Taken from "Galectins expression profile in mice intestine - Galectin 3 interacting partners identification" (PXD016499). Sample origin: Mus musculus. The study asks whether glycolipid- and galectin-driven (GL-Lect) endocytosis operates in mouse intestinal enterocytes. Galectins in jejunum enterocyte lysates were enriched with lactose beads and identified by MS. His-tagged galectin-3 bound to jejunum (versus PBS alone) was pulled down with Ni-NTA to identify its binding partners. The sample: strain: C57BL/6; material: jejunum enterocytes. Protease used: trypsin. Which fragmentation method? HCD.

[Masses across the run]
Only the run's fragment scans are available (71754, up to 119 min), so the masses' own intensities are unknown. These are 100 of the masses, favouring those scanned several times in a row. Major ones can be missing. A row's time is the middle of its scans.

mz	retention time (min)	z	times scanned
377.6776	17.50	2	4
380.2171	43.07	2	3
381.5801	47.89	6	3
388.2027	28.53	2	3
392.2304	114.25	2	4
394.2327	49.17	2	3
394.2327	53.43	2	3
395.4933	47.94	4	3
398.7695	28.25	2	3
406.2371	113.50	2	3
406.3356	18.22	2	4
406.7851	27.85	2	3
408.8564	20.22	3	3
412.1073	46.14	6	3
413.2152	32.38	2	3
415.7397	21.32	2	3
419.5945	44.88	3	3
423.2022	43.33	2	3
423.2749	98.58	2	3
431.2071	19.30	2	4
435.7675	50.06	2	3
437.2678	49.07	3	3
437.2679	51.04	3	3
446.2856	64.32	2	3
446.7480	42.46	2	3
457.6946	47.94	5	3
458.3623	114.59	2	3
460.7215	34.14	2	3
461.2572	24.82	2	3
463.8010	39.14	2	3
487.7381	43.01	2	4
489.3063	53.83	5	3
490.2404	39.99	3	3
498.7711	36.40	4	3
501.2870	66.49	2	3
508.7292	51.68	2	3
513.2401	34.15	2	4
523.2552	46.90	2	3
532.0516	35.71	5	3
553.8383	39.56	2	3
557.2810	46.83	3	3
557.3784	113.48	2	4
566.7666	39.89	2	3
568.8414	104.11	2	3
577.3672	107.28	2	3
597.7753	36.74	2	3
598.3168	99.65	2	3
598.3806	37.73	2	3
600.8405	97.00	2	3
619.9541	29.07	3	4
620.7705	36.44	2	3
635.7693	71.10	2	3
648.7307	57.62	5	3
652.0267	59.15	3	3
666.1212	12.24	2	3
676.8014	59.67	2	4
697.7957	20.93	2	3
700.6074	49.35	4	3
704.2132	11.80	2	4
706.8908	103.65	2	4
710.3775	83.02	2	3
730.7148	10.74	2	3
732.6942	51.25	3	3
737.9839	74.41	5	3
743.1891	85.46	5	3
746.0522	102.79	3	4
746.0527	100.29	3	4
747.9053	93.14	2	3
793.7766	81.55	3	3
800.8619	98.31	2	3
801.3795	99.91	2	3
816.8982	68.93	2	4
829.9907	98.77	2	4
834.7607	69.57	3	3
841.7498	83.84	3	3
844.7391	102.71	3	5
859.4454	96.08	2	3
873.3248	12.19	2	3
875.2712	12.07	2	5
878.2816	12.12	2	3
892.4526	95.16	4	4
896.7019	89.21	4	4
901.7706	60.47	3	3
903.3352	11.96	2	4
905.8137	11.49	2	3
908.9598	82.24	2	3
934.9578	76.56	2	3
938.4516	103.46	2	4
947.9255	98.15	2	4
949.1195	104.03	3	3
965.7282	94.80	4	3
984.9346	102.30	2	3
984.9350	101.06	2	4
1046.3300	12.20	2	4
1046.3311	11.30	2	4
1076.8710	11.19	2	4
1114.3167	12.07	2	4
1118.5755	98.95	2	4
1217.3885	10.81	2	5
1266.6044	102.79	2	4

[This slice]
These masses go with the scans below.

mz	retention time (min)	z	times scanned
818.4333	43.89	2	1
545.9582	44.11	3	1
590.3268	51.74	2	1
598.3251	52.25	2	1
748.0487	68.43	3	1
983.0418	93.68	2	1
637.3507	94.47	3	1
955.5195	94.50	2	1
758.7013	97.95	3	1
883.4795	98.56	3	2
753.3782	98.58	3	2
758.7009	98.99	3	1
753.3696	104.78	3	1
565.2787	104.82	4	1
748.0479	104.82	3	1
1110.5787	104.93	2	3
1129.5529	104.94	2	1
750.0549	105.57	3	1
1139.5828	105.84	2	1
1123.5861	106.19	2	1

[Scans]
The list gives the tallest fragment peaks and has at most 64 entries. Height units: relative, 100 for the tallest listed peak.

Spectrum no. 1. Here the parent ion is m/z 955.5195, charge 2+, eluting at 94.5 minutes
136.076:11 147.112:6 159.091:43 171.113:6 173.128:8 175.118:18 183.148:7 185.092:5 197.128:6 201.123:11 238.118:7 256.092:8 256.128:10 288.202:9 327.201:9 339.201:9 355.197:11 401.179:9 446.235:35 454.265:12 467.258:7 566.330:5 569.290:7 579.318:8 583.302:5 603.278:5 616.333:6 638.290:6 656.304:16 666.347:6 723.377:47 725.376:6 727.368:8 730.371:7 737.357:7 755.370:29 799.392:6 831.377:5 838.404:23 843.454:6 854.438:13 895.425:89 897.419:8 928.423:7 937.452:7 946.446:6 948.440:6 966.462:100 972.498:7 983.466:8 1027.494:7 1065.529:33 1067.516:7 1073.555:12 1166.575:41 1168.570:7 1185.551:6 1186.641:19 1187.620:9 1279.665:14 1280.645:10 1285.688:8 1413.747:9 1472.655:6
Proposed sequence: ASPLQQVLTELNGIPSSR
Match probability: 0.99
Explained peaks: 175.12 y1 | 446.24 y4 | 616.33 y6 | 730.37 y7 | 843.45 y8 | 972.50 y9 | 1073.56 y10 | 1186.64 y11 | 1285.69 y12 | 1413.75 y13 | 256.13 b3 | 238.12 b3-H2O

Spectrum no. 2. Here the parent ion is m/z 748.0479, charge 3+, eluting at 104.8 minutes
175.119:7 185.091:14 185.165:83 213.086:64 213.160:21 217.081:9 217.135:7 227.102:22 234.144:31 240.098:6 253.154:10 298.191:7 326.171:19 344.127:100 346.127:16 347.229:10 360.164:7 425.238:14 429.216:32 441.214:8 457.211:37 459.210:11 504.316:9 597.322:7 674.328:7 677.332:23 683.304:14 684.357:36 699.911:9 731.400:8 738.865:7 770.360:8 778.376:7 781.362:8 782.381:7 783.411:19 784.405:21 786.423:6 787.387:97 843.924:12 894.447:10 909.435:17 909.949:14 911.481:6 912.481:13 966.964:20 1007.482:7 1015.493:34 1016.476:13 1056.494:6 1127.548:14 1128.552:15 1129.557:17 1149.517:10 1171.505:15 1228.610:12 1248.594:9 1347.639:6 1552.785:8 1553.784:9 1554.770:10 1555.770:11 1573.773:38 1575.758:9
Proposed sequence: LVPDMIPEVVSEQVSSYLSK, carrying a sodium ion in place of a proton (+21.982 Da) at an undetermined site
Match probability: 0.90
Explained peaks: 234.14 y2 | 347.23 y3 | 597.32 y5 | 684.36 y6 | 783.41 y7 | 911.48 y8 | 1127.55 y10 | 738.87 y13^2+ | 1573.77 y14 | 787.39 y14^2+ | 843.92 y15^2+ | 909.44 y16^2+ | 966.96 y17^2+ | 1015.49 y18^2+ | 677.33 y18^3+ | 213.16 b2 | 425.24 b4 | 894.45 y8-NH3 | 1555.77 y14-H2O | 778.38 y14-H2O^2+ | 1056.49 y19-NH3^2+ | 185.17 a2 | 185.09 internal PD-CO | 213.09 internal PD | 217.08 internal SE | 344.13 internal PDM | 457.21 internal PDMI | 1128.55 y10 isotope | 1129.56 y10 2nd isotope

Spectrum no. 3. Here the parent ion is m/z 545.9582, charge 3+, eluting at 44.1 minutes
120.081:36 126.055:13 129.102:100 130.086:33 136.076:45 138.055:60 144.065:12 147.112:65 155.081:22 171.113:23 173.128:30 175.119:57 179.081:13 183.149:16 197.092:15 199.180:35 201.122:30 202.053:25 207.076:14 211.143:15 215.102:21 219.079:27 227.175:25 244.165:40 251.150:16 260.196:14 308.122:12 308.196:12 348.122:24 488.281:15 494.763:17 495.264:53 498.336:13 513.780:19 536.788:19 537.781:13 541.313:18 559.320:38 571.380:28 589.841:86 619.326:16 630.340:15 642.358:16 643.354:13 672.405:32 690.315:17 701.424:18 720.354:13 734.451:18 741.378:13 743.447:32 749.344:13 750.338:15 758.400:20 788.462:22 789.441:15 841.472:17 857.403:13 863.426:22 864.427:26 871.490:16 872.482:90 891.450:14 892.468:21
Proposed sequence: (ac)-EATNPPIIQEEKPK
Match probability: 0.80
Explained peaks: 147.11 y1 | 244.17 y2 | 630.34 y5 | 758.40 y6 | 871.49 y7 | 541.31 y9^2+ | 589.84 y10^2+ | 129.10 y1-H2O | 130.09 y1-NH3 | 741.38 y6-NH3 | 144.07 a1 | 215.10 a2 | 308.20 internal PPI

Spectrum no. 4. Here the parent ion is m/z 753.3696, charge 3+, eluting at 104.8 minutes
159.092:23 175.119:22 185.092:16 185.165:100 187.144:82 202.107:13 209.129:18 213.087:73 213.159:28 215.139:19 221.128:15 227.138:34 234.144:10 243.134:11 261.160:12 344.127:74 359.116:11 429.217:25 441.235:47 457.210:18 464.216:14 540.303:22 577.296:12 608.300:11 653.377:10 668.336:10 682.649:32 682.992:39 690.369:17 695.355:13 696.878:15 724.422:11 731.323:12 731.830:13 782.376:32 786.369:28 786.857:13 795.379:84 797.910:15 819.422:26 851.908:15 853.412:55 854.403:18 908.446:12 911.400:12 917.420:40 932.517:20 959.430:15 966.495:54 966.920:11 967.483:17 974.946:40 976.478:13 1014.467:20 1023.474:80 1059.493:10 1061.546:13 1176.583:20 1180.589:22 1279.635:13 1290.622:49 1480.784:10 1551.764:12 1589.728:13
Proposed sequence: none found

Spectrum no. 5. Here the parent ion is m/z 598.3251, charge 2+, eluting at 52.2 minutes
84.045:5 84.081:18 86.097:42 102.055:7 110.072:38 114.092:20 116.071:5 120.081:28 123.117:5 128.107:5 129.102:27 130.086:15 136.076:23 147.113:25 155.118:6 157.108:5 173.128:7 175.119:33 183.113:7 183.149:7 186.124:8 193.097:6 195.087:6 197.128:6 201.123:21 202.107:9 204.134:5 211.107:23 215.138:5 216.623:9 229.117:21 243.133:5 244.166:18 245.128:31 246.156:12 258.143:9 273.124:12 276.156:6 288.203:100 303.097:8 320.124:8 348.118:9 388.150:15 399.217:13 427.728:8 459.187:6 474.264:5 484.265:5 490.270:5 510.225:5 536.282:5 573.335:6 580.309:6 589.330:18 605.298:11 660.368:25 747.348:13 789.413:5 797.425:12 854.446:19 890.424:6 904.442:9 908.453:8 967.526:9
Proposed sequence: (ac)-VSLGHSVADLR
Match probability: 0.85
Explained peaks: 175.12 y1 | 288.20 y2 | 474.26 y4 | 573.34 y5 | 660.37 y6 | 797.43 y7 | 854.45 y8 | 427.73 y8^2+ | 967.53 y9 | 484.27 y9^2+ | 229.12 b2 | 399.22 b4 | 536.28 b5 | 908.45 b9 | 157.11 y1-H2O | 211.11 b2-H2O | 605.30 b6-H2O | 890.42 b9-H2O | 114.09 a1 | 201.12 a2 | 195.09 internal GH | 258.14 internal SLG | 86.10 immonium L/I | 110.07 immonium H

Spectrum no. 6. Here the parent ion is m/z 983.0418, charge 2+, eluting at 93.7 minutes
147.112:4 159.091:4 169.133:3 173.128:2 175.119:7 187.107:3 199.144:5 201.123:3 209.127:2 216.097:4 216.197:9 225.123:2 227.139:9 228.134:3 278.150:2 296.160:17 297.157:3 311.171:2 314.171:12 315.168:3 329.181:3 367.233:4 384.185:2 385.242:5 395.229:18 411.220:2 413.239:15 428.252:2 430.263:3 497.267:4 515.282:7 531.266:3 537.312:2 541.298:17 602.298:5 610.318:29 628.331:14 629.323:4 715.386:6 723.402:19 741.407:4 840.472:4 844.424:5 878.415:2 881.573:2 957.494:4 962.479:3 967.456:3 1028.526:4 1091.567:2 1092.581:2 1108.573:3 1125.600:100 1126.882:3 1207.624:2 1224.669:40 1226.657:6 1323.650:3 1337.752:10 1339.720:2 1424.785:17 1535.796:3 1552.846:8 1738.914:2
Proposed sequence: not identified

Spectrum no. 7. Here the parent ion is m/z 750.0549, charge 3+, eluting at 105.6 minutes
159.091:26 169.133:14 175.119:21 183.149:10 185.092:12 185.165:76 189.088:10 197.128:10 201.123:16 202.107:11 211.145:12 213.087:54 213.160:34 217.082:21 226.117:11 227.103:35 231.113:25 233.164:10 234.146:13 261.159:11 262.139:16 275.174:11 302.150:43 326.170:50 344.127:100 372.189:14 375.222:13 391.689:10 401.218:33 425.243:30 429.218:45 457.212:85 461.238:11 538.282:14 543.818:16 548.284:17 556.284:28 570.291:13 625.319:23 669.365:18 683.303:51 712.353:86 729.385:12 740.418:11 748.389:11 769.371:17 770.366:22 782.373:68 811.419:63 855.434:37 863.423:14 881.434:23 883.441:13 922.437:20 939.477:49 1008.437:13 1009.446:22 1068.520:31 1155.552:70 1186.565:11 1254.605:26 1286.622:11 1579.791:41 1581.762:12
Compared with scan 2, this peptide measures about 6.02 Da heavier. The peaks in common include that scan's b2 and b4. Shifted by that mass: that scan's y14 to 1579.79.
Proposed sequence: LVPDMIPEVVSEQVSSYLS(fo)K
Match probability: 0.90
Explained peaks: 262.14 y2 | 375.22 y3 | 538.28 y4 | 625.32 y5 | 712.35 y6 | 811.42 y7 | 939.48 y8 | 1068.52 y9 | 1155.55 y10 | 1254.61 y11 | 1579.79 y14 | 213.16 b2 | 425.24 b4 | 556.28 b5 | 669.37 b6 | 922.44 y8-NH3 | 461.24 y8-H2O^2+ | 185.17 a2 | 326.17 internal PEV | 344.13 internal PDM | 457.21 internal PDMI | 683.30 internal PDMIPE

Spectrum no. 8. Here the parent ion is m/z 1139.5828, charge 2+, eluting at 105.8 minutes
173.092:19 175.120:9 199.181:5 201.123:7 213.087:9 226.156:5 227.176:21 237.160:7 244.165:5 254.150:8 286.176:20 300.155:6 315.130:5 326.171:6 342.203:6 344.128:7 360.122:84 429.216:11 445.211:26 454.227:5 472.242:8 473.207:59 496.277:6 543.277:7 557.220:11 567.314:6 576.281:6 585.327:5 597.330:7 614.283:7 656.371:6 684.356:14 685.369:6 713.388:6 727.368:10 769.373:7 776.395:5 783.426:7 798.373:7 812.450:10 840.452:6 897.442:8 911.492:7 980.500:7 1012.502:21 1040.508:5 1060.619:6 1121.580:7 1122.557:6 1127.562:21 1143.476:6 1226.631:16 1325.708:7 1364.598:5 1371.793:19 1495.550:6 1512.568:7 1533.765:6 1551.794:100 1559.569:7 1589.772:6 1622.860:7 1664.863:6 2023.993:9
Relative to scan 2, the neutral mass is about 36.03 Da heavier. Recurring here: that scan's y5, y6, y7, y8 and y10.
Proposed sequence: (ac)-LVPDM(ox)IPEVVSEQVSSYLSK
Match probability: 0.80
Explained peaks: 597.33 y5 | 684.36 y6 | 783.43 y7 | 911.49 y8 | 1040.51 y9 | 1127.56 y10 | 1226.63 y11 | 1325.71 y12 | 1551.79 y14 | 776.40 y14^2+ | 1664.86 y15 | 2023.99 y18 | 1012.50 y18^2+ | 614.28 b5 | 727.37 b6 | 1533.77 y14-H2O | 897.44 y16-H2O^2+ | 980.50 y18-CH4SO^2+ | 237.16 b2-H2O | 227.18 a2 | 286.18 internal VVS | 326.17 internal PEV | 360.12 internal PDM(ox) | 473.21 internal PDM(ox)I

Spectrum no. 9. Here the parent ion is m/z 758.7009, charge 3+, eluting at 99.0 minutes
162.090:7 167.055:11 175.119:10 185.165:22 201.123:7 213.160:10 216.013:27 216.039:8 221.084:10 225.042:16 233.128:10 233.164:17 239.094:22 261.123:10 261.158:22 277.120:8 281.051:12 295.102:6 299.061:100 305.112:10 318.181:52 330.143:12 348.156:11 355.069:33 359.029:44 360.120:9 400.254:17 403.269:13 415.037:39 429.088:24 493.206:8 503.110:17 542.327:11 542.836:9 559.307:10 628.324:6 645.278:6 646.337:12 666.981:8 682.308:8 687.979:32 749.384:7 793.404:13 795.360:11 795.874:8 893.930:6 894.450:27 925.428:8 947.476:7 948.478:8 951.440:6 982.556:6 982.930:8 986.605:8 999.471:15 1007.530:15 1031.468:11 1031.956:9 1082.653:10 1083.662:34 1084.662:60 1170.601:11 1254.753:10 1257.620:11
Proposed sequence: none found

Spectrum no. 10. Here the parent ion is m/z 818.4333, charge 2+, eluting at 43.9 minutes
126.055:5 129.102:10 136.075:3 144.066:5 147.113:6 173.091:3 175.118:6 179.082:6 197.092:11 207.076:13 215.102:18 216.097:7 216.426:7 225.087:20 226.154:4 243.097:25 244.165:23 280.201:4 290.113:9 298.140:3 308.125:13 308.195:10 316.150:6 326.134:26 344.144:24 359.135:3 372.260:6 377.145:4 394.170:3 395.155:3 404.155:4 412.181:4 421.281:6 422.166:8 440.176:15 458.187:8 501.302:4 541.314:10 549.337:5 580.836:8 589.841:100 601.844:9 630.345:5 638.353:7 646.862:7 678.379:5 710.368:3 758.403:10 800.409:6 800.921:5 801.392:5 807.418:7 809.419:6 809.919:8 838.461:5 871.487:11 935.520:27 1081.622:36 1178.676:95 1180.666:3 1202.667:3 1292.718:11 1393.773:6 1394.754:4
Proposed sequence: (ac)-EATNPPIIQEEKPK
Match probability: 0.75
Explained peaks: 147.11 y1 | 244.17 y2 | 372.26 y3 | 501.30 y4 | 630.35 y5 | 758.40 y6 | 871.49 y7 | 1081.62 y9 | 541.31 y9^2+ | 1178.68 y10 | 589.84 y10^2+ | 1292.72 y11 | 646.86 y11^2+ | 1393.77 y12 | 243.10 b2 | 344.14 b3 | 458.19 b4 | 129.10 y1-H2O | 226.15 y2-H2O | 580.84 y10-H2O^2+ | 638.35 y11-NH3^2+ | 225.09 b2-H2O | 326.13 b3-H2O | 440.18 b4-H2O | 144.07 a1 | 215.10 a2 | 316.15 a3 | 809.42 p-H2O^2+ | 809.92 p-NH3^2+ | 173.09 internal AT | 216.10 internal TN | 308.20 internal PPI | 421.28 internal PPII | 549.34 internal PPIIQ | 678.38 internal PPIIQE | 710.37 internal PIIQEE

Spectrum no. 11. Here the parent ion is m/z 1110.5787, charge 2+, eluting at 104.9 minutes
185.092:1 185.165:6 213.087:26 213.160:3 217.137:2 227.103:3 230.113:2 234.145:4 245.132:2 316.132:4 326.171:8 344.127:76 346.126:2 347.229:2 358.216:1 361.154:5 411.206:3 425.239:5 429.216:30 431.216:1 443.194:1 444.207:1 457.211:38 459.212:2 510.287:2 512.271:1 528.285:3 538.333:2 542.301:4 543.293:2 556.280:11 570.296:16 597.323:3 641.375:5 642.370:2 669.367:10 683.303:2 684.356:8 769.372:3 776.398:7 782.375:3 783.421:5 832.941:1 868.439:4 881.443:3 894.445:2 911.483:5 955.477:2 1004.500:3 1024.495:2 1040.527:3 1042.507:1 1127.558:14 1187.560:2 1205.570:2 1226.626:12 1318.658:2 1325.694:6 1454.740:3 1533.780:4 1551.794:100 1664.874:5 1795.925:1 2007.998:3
Against scan 2, this peptide measures about 21.98 Da lighter. The peaks in common include that scan's b4, y2, y3, y5, y6, y7, y8 and y10. Shifted by that mass, divided by the ion's charge: scan 2's y14 to 1551.79, y14^2+ to 776.40, y15^2+ to 832.94, y18^2+ to 1004.50.
Proposed sequence: LVPDMIPEVVSEQVSSYLSK
Match probability: 0.99
Explained peaks: 234.15 y2 | 347.23 y3 | 510.29 y4 | 597.32 y5 | 684.36 y6 | 783.42 y7 | 911.48 y8 | 1040.53 y9 | 1127.56 y10 | 1226.63 y11 | 1325.69 y12 | 1454.74 y13 | 1551.79 y14 | 776.40 y14^2+ | 1664.87 y15 | 832.94 y15^2+ | 1795.93 y16 | 2008.00 y18 | 1004.50 y18^2+ | 213.16 b2 | 425.24 b4 | 556.28 b5 | 669.37 b6 | 1533.78 y14-H2O | 185.17 a2 | 528.29 a5 | 185.09 internal PD-CO | 213.09 internal PD | 217.14 internal MI-CO | 227.10 internal PE | 245.13 internal MI | 326.17 internal PEV | 344.13 internal PDM | 443.19 internal VPDM | 444.21 internal VSEQ | 457.21 internal PDMI | 512.27 internal PEVVS | 683.30 internal PDMIPE

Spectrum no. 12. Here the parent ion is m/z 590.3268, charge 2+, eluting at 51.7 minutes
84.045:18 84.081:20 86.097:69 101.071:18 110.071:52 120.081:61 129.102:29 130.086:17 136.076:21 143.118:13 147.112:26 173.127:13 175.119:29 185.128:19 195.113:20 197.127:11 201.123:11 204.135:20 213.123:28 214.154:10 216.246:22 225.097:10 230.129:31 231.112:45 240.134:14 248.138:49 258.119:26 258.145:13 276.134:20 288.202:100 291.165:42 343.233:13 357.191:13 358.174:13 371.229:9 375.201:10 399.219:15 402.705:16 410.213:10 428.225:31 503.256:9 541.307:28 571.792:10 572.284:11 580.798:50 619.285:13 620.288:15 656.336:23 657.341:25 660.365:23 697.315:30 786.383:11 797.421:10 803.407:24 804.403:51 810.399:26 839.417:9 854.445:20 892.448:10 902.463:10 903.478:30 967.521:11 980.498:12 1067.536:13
Against scan 5, this peptide measures about 16.00 Da lighter. Shared peaks include scan 5's y1, y2, y6, y7, y8 and y9. Shifted by that mass: scan 5's b2 to 213.12, b9 to 892.45.
Proposed sequence: (+26)-VSLGHSVADLR
Match probability: 0.80
Explained peaks: 175.12 y1 | 288.20 y2 | 660.37 y6 | 797.42 y7 | 399.22 y7^2+ | 854.45 y8 | 967.52 y9 | 213.12 b2 | 892.45 b9 | 195.11 b2-H2O | 185.13 a2 | 240.13 internal SLG-H2O | 258.15 internal SLG | 86.10 immonium L/I | 110.07 immonium H

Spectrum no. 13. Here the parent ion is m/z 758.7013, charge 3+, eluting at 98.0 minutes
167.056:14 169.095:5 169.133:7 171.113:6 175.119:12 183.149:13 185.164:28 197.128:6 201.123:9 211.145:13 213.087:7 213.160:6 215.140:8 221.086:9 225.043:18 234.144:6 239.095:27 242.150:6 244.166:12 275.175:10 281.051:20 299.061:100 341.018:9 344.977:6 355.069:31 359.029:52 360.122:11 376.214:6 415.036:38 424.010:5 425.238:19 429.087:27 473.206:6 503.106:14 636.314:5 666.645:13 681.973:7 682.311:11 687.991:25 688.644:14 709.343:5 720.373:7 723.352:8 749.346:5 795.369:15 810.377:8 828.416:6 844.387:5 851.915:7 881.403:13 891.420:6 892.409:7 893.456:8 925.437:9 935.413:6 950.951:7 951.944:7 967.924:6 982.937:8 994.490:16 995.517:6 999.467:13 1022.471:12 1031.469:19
Proposed sequence: LVPDM(ox)IPEVVSEQVSSYLSK with a calcium ion in place of two protons (+37.947 Da); the site is not settled
Match probability: 0.40
Explained peaks: 234.14 y2 | 682.31 y12^2+ | 795.37 y14^2+ | 851.92 y15^2+ | 925.44 y16^2+ | 982.94 y17^2+ | 1031.47 y18^2+ | 213.16 b2 | 425.24 b4 | 999.47 y18-CH4SO^2+ | 1022.47 y18-H2O^2+ | 893.46 b8-H2O | 185.16 a2

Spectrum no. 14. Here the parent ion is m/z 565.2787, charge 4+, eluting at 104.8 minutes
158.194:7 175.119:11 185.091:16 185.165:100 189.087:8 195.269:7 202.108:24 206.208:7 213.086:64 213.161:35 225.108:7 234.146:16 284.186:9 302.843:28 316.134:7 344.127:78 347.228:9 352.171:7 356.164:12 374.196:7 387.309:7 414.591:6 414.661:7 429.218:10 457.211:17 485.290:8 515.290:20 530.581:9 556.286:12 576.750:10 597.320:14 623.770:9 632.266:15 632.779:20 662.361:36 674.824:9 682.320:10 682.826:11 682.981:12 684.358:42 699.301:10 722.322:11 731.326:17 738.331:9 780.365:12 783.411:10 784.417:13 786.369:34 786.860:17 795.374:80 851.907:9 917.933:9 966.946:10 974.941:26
Relative to scan 11, this peptide measures about 37.94 Da heavier. Shared peaks include scan 11's b2, b5, y2, y3, y5, y6 and y7. Shifted by that mass, divided by the ion's charge: that scan's y14^2+ to 795.37, y15^2+ to 851.91.
Proposed sequence: LVPDMIPEVVSEQVSSYLSK, carrying a calcium ion in place of two protons (+37.947 Da) at an undetermined site
Match probability: 0.90
Explained peaks: 234.15 y2 | 347.23 y3 | 597.32 y5 | 684.36 y6 | 783.41 y7 | 632.78 y11^2+ | 682.32 y12^2+ | 795.37 y14^2+ | 851.91 y15^2+ | 974.94 y17^2+ | 213.16 b2 | 556.29 b5 | 738.33 y13-NH3^2+ | 786.37 y14-H2O^2+ | 786.86 y14-NH3^2+ | 185.17 a2 | 185.09 internal PD-CO | 213.09 internal PD | 344.13 internal PDM | 457.21 internal PDMI | 682.83 y12^2+ isotope

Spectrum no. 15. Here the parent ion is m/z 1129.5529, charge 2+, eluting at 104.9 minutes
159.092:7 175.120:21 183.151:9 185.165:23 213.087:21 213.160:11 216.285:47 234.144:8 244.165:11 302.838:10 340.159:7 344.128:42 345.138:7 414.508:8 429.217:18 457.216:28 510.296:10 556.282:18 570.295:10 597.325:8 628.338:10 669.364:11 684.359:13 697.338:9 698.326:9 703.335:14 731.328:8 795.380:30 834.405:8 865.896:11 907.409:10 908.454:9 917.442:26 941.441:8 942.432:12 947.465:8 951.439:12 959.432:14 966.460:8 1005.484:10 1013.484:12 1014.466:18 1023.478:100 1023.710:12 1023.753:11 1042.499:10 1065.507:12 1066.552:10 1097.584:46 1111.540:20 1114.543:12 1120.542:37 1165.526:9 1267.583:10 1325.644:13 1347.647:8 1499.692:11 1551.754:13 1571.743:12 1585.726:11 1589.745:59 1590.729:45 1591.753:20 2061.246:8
Compared with scan 11, this peptide measures about 37.95 Da heavier. Shared peaks include scan 11's b2, b5, b6, y2, y4, y5 and y6. Moved by the same mass, divided by the ion's charge: scan 11's y10 to 1165.53, y14 to 1589.75, y14^2+ to 795.38, y18^2+ to 1023.48.
Proposed sequence: LVPDMIPEVVSEQVSSYLSK + a potassium ion in place of a proton (+37.956 Da) (site open)
Match probability: 0.90
Explained peaks: 234.14 y2 | 510.30 y4 | 597.33 y5 | 684.36 y6 | 1165.53 y10 | 1589.75 y14 | 795.38 y14^2+ | 917.44 y16^2+ | 1023.48 y18^2+ | 213.16 b2 | 556.28 b5 | 669.36 b6 | 1347.65 b12 | 1571.74 y14-H2O | 1014.47 y18-H2O^2+ | 185.17 a2 | 1120.54 p-H2O^2+ | 344.13 internal PDM | 457.22 internal PDMI

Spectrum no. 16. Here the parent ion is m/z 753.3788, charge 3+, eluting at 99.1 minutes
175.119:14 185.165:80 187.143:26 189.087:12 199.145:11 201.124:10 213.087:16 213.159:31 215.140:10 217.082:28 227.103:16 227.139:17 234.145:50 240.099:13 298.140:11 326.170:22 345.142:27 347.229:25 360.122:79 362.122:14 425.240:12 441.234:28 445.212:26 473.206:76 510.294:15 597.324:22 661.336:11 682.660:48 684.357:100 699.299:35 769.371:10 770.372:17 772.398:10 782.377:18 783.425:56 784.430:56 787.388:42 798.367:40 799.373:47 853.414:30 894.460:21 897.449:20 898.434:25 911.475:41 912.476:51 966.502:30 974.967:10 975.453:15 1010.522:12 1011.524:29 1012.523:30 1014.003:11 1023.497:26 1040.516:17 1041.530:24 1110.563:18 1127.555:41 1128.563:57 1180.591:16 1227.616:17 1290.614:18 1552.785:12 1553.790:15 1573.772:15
Proposed sequence: no reliable match

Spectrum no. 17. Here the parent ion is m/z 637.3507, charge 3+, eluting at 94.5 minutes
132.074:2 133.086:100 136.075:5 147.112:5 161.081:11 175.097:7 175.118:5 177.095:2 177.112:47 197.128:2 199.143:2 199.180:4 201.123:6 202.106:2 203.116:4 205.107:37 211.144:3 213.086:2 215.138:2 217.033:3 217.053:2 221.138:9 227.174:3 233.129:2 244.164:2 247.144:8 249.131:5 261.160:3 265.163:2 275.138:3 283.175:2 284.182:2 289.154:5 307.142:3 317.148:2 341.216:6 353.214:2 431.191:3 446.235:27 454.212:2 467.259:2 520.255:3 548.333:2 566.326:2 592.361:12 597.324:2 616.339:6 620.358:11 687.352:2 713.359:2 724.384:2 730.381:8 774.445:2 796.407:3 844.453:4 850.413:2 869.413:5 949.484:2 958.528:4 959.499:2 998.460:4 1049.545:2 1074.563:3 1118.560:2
Same neutral mass as scan 1, at another charge and at about the same time. Shared peaks include scan 1's y1, y4, y6 and y7.
Proposed sequence: ASPLQQVLTELNGIPSSR
Match probability: 0.90
Explained peaks: 175.12 y1 | 175.10 y3^2+ | 446.24 y4 | 616.34 y6 | 730.38 y7 | 713.36 y7-NH3

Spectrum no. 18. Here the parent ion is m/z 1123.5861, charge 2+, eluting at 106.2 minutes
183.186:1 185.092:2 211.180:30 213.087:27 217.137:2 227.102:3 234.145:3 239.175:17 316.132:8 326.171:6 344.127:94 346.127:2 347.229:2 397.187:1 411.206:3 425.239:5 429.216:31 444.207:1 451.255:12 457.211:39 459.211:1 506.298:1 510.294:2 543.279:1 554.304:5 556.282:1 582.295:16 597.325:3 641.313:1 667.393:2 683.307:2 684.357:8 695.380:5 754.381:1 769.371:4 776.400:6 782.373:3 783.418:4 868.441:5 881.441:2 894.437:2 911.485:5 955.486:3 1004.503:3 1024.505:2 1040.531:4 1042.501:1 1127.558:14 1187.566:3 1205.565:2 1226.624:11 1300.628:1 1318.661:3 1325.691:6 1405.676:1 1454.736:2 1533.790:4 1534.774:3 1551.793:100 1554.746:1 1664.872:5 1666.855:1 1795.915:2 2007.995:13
Relative to scan 11, the neutral mass is about 26.01 Da heavier. Shared peaks include scan 11's y12, y13, y14, y14^2+, y15, y16, y18 and y18^2+. Moved by the same mass: that scan's b2 to 239.18, b4 to 451.26, b5 to 582.30, b6 to 695.38.
Proposed sequence: (+26)-LVPDMIPEVVSEQVSSYLSK
Match probability: 0.85
Explained peaks: 234.15 y2 | 347.23 y3 | 510.29 y4 | 597.33 y5 | 684.36 y6 | 783.42 y7 | 911.49 y8 | 1040.53 y9 | 1127.56 y10 | 1226.62 y11 | 1325.69 y12 | 1454.74 y13 | 1551.79 y14 | 776.40 y14^2+ | 1664.87 y15 | 1795.92 y16 | 2008.00 y18 | 1004.50 y18^2+ | 239.18 b2 | 451.26 b4 | 582.30 b5 | 695.38 b6 | 1533.79 y14-H2O | 1534.77 y14-NH3 | 211.18 a2 | 554.30 a5 | 185.09 internal PD-CO | 213.09 internal PD | 227.10 internal PE | 326.17 internal PEV | 344.13 internal PDM | 425.24 internal PEVV | 444.21 internal VSEQ | 457.21 internal PDMI | 641.31 internal PEVVSE | 683.31 internal PDMIPE

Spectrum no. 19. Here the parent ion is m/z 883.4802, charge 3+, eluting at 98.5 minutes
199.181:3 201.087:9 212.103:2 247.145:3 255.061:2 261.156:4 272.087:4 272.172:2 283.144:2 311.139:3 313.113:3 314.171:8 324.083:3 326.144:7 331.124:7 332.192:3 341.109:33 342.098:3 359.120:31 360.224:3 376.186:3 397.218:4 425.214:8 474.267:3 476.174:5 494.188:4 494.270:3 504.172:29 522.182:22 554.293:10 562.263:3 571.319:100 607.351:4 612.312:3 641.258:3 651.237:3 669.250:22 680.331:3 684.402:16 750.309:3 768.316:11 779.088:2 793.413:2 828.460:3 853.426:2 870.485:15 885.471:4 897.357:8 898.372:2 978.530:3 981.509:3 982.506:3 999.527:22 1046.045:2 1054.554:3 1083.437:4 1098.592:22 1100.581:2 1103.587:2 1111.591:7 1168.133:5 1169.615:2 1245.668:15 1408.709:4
Proposed sequence: AEIINH(ox)LADLLTDQREEILLANK
Match probability: 0.35
Explained peaks: 261.16 y2 | 332.19 y3 | 607.35 y10^2+ | 828.46 y14^2+ | 1111.59 y19^2+ | 1168.13 y20^2+ | 779.09 y20^3+ | 201.09 b2 | 314.17 b3 | 1046.05 b18^2+

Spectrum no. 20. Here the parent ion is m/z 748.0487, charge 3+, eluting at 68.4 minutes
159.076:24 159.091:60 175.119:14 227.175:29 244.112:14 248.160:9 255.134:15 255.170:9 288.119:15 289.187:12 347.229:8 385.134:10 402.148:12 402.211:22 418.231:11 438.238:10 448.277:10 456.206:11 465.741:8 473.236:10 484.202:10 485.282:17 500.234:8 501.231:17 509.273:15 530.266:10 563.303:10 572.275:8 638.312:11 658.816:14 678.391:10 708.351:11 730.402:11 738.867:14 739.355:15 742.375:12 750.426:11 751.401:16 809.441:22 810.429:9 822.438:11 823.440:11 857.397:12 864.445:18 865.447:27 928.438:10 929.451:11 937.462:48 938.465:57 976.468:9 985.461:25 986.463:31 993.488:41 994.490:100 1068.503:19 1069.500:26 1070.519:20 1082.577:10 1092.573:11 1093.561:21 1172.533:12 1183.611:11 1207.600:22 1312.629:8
Proposed sequence: (ac)-LVSNHSLHETSSVFVDSLTK
Match probability: 0.35
Explained peaks: 248.16 y2 | 448.28 y4 | 563.30 y5 | 809.44 y7 | 1082.58 y10 | 1183.61 y11 | 994.49 y18^2+ | 255.17 b2 | 465.74 b8^2+ | 530.27 b9^2+ | 438.24 b4-H2O | 572.28 b10-NH3^2+ | 658.82 b12-H2O^2+ | 708.35 b13-H2O^2+ | 227.18 a2 | 742.38 p-NH3^3+

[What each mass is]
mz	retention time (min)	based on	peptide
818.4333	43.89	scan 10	(ac)-EATNPPIIQEEKPK (uncertain)
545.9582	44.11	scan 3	(ac)-EATNPPIIQEEKPK (uncertain)
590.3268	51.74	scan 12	(+26)-VSLGHSVADLR (uncertain)
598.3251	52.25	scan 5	(ac)-VSLGHSVADLR
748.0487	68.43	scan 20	(ac)-LVSNHSLHETSSVFVDSLTK (only a guess)
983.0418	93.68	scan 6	unassigned
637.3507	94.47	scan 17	ASPLQQVLTELNGIPSSR
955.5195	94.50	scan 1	ASPLQQVLTELNGIPSSR
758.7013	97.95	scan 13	LVPDM(ox)IPEVVSEQVSSYLSK with a calcium ion in place of two protons (+37.947 Da); the site is not settled (only a guess)
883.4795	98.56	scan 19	AEIINH(ox)LADLLTDQREEILLANK (only a guess)
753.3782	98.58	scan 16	unassigned
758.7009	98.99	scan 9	unassigned
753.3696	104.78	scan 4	unassigned
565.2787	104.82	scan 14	LVPDMIPEVVSEQVSSYLSK with a calcium ion in place of two protons (+37.947 Da) (unlocalised)
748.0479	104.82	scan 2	LVPDMIPEVVSEQVSSYLSK + a sodium ion in place of a proton (+21.982 Da) (site open)
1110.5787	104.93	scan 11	LVPDMIPEVVSEQVSSYLSK
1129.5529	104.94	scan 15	LVPDMIPEVVSEQVSSYLSK and a potassium ion in place of a proton (+37.956 Da), position not fixed by the fragments
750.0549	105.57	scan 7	LVPDMIPEVVSEQVSSYLS(fo)K
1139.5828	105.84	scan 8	(ac)-LVPDM(ox)IPEVVSEQVSSYLSK (uncertain)
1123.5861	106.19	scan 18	(+26)-LVPDMIPEVVSEQVSSYLSK